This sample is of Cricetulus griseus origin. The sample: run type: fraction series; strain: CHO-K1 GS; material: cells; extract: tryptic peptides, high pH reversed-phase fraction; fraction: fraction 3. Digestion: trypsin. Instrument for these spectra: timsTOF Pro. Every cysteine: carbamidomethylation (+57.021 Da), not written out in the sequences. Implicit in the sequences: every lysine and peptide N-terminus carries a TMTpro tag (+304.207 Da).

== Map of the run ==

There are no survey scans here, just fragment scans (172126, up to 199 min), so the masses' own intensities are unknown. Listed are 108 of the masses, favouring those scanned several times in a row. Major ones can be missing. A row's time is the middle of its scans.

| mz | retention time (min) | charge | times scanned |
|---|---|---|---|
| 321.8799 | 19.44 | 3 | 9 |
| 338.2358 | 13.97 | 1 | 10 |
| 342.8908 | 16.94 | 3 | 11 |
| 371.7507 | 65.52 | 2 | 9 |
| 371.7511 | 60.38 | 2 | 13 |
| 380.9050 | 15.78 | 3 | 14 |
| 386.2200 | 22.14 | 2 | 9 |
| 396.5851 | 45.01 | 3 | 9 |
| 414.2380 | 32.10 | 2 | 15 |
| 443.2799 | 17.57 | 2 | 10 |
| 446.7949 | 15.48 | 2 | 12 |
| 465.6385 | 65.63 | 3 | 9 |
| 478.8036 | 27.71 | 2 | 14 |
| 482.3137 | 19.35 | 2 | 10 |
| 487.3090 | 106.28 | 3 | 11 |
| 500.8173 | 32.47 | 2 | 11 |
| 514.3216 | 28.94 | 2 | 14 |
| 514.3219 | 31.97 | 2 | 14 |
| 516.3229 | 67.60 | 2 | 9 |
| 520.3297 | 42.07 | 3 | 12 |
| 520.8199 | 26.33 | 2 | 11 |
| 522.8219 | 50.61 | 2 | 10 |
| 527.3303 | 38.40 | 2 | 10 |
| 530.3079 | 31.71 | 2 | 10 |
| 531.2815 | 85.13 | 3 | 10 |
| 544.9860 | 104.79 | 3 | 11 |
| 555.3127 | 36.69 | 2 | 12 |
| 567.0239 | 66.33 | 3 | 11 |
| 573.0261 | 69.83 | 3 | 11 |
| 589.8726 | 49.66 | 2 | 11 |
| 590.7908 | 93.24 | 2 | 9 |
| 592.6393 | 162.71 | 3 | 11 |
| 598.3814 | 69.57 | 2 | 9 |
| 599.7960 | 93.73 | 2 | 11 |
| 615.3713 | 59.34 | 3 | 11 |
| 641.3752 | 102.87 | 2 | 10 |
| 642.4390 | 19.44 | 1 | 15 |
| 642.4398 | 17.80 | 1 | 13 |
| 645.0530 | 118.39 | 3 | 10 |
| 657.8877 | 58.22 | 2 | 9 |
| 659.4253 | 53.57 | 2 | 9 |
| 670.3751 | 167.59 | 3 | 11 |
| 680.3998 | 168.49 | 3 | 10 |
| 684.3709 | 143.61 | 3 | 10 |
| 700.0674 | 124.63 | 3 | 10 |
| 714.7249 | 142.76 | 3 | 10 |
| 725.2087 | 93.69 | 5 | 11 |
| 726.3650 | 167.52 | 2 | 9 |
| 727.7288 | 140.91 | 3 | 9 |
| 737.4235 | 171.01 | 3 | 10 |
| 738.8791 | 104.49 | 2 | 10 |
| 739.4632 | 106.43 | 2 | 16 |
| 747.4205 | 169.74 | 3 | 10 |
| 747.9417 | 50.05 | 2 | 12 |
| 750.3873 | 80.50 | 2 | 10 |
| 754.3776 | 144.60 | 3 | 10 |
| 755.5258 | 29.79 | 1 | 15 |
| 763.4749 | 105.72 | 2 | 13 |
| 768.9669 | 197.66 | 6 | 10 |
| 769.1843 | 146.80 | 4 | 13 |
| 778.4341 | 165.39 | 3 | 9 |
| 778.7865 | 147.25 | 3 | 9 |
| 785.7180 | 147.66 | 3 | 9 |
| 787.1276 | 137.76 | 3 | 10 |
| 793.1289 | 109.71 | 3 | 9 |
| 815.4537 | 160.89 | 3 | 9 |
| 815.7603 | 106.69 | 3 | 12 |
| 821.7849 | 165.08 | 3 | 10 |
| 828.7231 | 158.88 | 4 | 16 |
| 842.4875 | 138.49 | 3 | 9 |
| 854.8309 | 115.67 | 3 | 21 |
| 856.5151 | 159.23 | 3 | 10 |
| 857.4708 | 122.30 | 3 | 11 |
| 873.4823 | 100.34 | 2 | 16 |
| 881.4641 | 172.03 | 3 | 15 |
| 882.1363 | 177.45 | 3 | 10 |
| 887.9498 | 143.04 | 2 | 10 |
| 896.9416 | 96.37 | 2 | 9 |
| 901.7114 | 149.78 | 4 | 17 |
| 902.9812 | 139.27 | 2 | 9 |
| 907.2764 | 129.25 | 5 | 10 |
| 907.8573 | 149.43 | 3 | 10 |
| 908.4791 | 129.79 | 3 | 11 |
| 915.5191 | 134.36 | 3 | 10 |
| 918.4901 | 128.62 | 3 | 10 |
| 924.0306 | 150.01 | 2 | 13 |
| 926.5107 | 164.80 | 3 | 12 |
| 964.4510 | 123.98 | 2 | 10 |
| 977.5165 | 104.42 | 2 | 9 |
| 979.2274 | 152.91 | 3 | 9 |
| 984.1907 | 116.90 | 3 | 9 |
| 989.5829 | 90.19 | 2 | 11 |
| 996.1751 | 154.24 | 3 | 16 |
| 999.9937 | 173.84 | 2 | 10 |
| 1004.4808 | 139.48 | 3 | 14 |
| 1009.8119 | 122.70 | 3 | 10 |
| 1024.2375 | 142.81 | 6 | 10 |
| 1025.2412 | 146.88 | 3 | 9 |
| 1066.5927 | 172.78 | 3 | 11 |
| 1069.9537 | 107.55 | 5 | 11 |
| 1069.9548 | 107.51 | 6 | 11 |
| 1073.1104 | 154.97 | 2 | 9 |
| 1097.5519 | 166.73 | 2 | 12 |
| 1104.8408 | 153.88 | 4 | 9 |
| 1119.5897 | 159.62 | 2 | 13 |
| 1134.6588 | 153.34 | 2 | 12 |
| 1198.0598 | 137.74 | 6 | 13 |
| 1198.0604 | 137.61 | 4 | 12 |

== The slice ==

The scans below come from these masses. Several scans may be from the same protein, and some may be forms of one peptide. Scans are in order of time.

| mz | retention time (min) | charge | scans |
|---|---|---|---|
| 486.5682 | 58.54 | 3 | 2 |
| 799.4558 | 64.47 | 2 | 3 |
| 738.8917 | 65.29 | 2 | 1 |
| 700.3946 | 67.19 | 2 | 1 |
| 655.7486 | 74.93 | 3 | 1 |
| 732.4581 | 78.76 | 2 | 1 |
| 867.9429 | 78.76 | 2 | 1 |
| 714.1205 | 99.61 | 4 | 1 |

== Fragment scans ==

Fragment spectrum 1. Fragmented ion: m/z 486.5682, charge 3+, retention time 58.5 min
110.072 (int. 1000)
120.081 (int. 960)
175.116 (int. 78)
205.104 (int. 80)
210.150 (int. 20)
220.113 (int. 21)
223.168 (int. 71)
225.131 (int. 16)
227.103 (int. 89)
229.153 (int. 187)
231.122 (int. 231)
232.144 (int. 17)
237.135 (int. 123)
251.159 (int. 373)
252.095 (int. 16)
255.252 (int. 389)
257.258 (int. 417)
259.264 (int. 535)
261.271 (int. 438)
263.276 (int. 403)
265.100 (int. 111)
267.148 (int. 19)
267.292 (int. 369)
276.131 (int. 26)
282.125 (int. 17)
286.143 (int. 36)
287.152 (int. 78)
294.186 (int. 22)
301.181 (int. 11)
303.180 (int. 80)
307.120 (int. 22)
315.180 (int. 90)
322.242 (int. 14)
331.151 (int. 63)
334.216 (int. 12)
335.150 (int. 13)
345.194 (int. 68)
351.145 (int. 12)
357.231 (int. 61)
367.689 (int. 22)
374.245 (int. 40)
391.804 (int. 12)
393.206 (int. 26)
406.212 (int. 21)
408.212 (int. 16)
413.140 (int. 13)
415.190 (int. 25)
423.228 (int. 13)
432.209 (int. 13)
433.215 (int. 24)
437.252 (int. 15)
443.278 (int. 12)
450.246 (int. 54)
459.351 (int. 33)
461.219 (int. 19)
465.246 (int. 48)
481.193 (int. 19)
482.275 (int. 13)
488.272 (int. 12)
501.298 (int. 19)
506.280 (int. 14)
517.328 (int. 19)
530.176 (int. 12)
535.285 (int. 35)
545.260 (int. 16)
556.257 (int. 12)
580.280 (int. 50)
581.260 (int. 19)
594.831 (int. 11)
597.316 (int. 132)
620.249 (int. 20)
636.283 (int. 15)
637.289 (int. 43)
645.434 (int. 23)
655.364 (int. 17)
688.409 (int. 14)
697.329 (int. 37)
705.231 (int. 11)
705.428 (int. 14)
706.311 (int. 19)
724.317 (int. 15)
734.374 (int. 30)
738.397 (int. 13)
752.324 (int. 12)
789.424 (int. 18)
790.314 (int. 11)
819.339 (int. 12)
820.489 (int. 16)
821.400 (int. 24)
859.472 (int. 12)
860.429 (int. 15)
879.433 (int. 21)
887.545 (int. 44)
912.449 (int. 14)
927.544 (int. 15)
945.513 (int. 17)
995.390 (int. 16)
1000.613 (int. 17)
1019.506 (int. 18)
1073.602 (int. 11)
Rank 1: CDGSHFFQR - 90%
From: CDGSH iron sulfur domain 3 (Cisd3, G3H5V7)
Peaks accounted for:
110.072: H immonium
120.081: F immonium
597.316: y4
303.180: y2
175.116: y1
450.246: y3
580.280: b2
465.246: b1
637.289: b3
734.374: y5
821.400: y6
433.215: y3-NH3
367.689: y5^2
706.311: b4-H2O
437.252: a1
860.429: y7-H2O
724.317: b4

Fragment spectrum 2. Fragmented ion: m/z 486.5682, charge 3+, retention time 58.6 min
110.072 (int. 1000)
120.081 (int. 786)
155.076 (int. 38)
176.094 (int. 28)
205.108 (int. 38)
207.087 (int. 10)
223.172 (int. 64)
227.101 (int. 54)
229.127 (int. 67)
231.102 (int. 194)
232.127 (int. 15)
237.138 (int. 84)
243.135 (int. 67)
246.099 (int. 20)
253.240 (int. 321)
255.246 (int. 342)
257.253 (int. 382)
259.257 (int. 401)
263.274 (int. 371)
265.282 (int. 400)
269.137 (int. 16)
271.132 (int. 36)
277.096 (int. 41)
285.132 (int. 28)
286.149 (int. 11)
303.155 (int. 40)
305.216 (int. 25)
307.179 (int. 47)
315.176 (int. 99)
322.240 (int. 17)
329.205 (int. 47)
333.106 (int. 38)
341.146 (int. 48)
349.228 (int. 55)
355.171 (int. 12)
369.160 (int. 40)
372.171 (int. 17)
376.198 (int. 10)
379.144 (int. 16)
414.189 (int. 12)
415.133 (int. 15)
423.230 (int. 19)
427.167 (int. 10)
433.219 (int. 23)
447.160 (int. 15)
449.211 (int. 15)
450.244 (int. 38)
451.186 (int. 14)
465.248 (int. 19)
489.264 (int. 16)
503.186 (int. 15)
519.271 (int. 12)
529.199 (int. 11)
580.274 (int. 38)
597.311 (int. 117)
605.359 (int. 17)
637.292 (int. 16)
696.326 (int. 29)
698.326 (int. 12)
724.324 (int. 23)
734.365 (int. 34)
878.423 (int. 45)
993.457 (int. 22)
The same precursor as scan 1 and at about the same time. Shared peaks include that scan's b1, b2, b3, b4, y3, y4 and y5.
Rank 1: CDGSHFFQR - 60%; else another sequence or form - 40%
From: CDGSH iron sulfur domain 3 (Cisd3, G3H5V7), if the peptide is right
Peaks accounted for:
110.072: H immonium
120.081: F immonium
597.311: y4
878.423: y7
580.274: b2
450.244: y3
734.365: y5
696.326: a4
305.216: cleaved tag
724.324: b4
433.219: y3-NH3
993.457: y8
465.248: b1
637.292: b3
286.149: y2-NH3

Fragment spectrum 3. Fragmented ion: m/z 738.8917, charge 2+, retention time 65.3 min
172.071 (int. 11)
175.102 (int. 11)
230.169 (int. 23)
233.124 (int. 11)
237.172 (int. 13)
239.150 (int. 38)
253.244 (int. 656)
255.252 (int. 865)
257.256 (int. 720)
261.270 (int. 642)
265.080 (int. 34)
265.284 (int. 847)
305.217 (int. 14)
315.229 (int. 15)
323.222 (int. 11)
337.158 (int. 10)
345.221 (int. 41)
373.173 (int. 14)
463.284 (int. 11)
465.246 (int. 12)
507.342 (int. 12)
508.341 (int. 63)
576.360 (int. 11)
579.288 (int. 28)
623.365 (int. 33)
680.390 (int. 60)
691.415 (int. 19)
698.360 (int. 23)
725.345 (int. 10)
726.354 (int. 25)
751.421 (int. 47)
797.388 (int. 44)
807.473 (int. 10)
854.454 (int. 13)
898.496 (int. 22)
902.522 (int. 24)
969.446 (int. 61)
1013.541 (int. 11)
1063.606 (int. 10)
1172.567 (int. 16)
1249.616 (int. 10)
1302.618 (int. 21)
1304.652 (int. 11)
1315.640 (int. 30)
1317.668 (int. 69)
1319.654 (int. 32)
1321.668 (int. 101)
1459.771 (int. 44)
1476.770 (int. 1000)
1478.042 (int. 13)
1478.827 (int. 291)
Rank 1: CNFAGDGK - 90%
From: Arpin (LOC100753100, A0A8C2MW47)
Peaks accounted for:
1476.770: p
508.341: y2
969.446: b6
680.390: y4
751.421: y5
797.388: b4
623.365: y3
579.288: b2
726.354: b3
698.360: a3
898.496: y6
305.217: cleaved tag
465.246: b1

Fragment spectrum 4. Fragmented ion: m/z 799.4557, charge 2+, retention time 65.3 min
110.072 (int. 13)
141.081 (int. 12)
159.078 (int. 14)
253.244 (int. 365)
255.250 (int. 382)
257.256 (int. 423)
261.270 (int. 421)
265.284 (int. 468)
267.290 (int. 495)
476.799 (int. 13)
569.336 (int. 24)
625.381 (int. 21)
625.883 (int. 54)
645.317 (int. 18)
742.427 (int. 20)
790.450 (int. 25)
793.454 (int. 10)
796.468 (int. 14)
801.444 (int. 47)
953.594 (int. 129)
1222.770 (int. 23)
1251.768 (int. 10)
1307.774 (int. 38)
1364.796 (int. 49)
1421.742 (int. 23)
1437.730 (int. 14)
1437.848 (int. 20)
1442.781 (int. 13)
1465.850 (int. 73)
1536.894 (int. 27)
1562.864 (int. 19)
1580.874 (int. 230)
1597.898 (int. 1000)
Rank 1: TKDPSLGGTN - 90%
From: Speckle targeted PIP5K1A-regulated poly(A) polymerase (Tut1, G3I070)
Peaks accounted for:
1597.898: p
953.594: b3
1465.850: b9
625.883: b6^2
1364.796: b8
1307.774: b7
790.450: p-H2O^2
569.336: b5^2
1437.848: a9
645.317: y7

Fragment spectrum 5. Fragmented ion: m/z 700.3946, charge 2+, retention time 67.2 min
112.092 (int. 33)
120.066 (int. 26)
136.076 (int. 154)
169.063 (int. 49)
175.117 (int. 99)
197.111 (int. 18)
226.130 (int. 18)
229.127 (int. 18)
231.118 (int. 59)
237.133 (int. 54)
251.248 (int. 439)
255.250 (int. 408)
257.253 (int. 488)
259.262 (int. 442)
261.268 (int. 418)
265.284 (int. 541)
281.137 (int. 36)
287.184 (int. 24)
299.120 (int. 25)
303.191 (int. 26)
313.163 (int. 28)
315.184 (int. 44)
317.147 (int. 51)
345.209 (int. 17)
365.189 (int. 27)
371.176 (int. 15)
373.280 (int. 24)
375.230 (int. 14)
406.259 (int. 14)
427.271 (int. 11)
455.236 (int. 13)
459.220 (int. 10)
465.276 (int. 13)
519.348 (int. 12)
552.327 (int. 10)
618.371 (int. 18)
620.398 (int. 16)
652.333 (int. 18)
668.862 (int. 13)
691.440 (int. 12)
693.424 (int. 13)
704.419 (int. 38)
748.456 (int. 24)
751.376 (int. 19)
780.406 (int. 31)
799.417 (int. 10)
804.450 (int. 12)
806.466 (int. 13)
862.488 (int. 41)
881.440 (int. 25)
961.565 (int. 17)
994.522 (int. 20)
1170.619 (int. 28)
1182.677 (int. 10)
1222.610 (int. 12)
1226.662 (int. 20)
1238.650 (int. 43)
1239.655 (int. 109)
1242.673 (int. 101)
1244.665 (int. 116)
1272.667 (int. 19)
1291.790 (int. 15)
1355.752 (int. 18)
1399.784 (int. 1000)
Rank 1: TLTQGGVTYR - 90%
From: Four and a half LIM domains protein 3 (Fhl3, A0A9J7FF68)
Peaks accounted for:
1399.784: p
136.076: Y immonium
175.117: y1
862.488: b6
780.406: y7
881.440: y8
748.456: b4
994.522: y9
652.333: y6
961.565: b7
620.398: b3
406.259: b1
519.348: b2

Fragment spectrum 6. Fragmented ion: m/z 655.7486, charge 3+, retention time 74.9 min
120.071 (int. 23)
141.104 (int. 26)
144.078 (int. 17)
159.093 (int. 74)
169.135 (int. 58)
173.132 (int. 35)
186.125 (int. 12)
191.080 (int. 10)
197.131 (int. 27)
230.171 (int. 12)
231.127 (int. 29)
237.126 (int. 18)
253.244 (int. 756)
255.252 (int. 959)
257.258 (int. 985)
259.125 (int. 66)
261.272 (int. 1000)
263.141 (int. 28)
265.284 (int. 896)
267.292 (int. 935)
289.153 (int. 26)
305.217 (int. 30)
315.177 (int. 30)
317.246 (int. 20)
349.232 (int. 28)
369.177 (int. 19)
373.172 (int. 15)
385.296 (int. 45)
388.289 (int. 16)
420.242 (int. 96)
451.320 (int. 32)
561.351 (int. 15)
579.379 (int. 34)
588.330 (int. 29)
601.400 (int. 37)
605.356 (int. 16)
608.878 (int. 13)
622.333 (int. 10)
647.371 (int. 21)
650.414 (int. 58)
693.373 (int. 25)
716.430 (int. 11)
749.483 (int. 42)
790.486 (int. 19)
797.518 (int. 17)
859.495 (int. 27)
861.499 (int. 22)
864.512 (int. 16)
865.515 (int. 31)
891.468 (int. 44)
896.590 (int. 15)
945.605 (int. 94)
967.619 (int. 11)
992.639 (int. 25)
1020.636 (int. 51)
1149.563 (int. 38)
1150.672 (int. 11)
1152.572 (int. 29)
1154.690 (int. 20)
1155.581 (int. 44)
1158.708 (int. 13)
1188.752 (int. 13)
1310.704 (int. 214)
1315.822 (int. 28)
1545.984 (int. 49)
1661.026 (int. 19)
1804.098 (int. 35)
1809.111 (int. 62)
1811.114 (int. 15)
Rank 1: DPAKPVVAQK - 90%
From: CDGSH iron sulfur domain 3 (Cisd3, G3H5V7)
Peaks accounted for:
420.242: b1
945.605: y6
650.414: y3
1020.636: b4
1545.984: y9
749.483: y4
579.379: y2
451.320: y1
305.217: cleaved tag
588.330: b3
1315.822: b7
992.639: a4
608.878: b6^2

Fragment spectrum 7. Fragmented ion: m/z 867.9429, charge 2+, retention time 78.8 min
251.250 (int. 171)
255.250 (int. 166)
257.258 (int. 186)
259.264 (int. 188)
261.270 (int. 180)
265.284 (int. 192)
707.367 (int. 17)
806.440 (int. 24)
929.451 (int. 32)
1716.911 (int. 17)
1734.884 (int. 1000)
Rank 1: ECLVCTGCK - 90%
From: Four and a half LIM domains protein 3 (Fhl3, A0A9J7FF68)
Peaks accounted for:
1734.884: p
929.451: y5
806.440: b4
707.367: b3

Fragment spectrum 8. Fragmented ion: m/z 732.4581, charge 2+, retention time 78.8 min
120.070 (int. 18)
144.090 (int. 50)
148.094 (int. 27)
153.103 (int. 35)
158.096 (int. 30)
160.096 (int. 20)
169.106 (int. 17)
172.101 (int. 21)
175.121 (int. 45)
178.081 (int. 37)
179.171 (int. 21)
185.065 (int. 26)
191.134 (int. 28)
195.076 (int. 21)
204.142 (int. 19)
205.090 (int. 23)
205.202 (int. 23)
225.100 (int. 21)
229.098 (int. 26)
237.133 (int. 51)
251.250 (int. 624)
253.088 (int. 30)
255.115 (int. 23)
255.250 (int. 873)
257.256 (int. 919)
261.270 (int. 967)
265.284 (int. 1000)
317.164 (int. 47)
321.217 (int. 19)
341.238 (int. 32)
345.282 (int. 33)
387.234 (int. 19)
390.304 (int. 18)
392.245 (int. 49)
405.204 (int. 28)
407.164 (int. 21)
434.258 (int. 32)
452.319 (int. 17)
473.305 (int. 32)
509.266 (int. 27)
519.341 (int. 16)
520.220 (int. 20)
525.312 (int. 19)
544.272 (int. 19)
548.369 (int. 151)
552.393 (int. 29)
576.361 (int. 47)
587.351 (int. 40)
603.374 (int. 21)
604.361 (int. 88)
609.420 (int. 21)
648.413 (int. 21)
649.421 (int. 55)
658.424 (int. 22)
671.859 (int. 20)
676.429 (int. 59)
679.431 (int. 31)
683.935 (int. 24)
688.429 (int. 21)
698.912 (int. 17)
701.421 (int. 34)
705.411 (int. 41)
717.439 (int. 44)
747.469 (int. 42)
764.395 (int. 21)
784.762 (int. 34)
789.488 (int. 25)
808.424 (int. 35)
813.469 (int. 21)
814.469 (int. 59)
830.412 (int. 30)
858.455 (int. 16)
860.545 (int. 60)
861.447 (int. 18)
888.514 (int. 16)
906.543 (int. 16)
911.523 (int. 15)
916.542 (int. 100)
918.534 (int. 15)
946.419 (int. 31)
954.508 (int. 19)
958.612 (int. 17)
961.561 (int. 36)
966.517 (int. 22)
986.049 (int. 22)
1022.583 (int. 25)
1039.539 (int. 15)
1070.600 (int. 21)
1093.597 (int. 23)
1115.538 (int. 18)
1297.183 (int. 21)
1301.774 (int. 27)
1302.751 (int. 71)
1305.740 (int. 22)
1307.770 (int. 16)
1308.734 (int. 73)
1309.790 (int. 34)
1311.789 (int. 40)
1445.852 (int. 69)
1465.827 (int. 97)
Rank 1: EAVLAQPK - 90%
From: Speckle targeted PIP5K1A-regulated poly(A) polymerase (Tut1, G3I070)
Peaks accounted for:
548.369: y2
916.542: b6
604.361: b3
860.545: y5
676.429: y3
576.361: a3
717.439: b4
747.469: y4
434.258: b1

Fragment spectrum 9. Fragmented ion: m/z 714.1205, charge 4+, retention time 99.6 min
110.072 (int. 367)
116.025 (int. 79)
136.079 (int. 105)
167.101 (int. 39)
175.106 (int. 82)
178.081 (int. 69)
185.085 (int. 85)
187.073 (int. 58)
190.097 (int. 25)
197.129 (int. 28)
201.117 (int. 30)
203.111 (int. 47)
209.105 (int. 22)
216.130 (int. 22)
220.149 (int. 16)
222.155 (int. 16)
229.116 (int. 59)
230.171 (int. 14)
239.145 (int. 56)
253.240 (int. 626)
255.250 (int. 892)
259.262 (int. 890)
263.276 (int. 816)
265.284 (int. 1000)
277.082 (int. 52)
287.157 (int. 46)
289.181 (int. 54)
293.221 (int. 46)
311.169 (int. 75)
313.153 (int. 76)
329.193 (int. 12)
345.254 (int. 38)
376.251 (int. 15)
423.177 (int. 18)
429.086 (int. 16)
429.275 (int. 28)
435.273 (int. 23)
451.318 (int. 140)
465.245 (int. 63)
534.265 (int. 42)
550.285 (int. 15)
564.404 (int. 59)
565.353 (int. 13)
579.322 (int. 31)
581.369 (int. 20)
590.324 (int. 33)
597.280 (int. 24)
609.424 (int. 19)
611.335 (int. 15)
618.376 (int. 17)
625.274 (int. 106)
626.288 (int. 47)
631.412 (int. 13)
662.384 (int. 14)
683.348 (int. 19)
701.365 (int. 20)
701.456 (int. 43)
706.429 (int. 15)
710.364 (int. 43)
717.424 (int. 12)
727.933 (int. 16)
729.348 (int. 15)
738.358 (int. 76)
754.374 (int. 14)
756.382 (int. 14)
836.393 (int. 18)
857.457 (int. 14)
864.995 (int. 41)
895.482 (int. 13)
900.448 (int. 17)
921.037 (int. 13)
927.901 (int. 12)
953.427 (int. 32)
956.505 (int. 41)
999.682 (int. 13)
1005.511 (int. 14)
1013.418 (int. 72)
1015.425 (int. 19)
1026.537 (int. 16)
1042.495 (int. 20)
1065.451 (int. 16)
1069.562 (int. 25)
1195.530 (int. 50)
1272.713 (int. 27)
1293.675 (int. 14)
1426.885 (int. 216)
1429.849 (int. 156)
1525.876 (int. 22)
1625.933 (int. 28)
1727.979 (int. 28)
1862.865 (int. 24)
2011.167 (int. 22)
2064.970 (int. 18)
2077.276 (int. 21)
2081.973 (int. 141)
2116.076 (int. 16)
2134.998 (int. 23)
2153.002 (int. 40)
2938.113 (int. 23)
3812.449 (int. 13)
Rank 1: CCLCDITTANRPSLDAHLK - 99%
From: Speckle targeted PIP5K1A-regulated poly(A) polymerase (Tut1, G3I070)
Peaks accounted for:
110.072: H immonium
2081.973: b15
451.318: y1
625.274: b2
738.358: b3
1013.418: b5
465.245: b1
564.404: y2
701.456: y3
710.364: a3
2153.002: b16
1727.979: y13
597.280: a2
2134.998: b16-H2O
1525.876: y11
2064.970: b15-NH3
2116.076: y16
727.933: y10^2
662.384: y9-NH3^2
921.037: y14^2

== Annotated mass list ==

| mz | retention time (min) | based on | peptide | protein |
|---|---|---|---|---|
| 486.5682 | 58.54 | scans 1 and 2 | CDGSHFFQR | Cisd3 |
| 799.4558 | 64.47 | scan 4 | TKDPSLGGTN | Tut1 |
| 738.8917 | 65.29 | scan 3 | CNFAGDGK | Arpin (A0A8C2MW47) |
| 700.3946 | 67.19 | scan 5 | TLTQGGVTYR | Fhl3 |
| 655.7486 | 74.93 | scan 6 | DPAKPVVAQK | Cisd3 |
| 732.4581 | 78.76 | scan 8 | EAVLAQPK | Tut1 |
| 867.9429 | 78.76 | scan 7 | ECLVCTGCK | Fhl3 |
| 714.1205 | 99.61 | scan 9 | CCLCDITTANRPSLDAHLK | Tut1 |

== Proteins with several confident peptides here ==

- Scans 1 and 6: 2 peptides of CDGSH iron sulfur domain 3 (Cisd3, G3H5V7). These scans cover residues 45-54 and 81-89 of its 137 residues. Scan 2 may belong here too.
- Scans 4, 8 and 9: 3 peptides of Speckle targeted PIP5K1A-regulated poly(A) polymerase (Tut1, G3I070). These scans cover residues 18-36, 106-113 and 645-654 of its 861 residues.
- Scans 5 and 7: 2 peptides of Four and a half LIM domains protein 3 (Fhl3, A0A9J7FF68). These scans cover residues 190-199 and 206-214 of its 308 residues.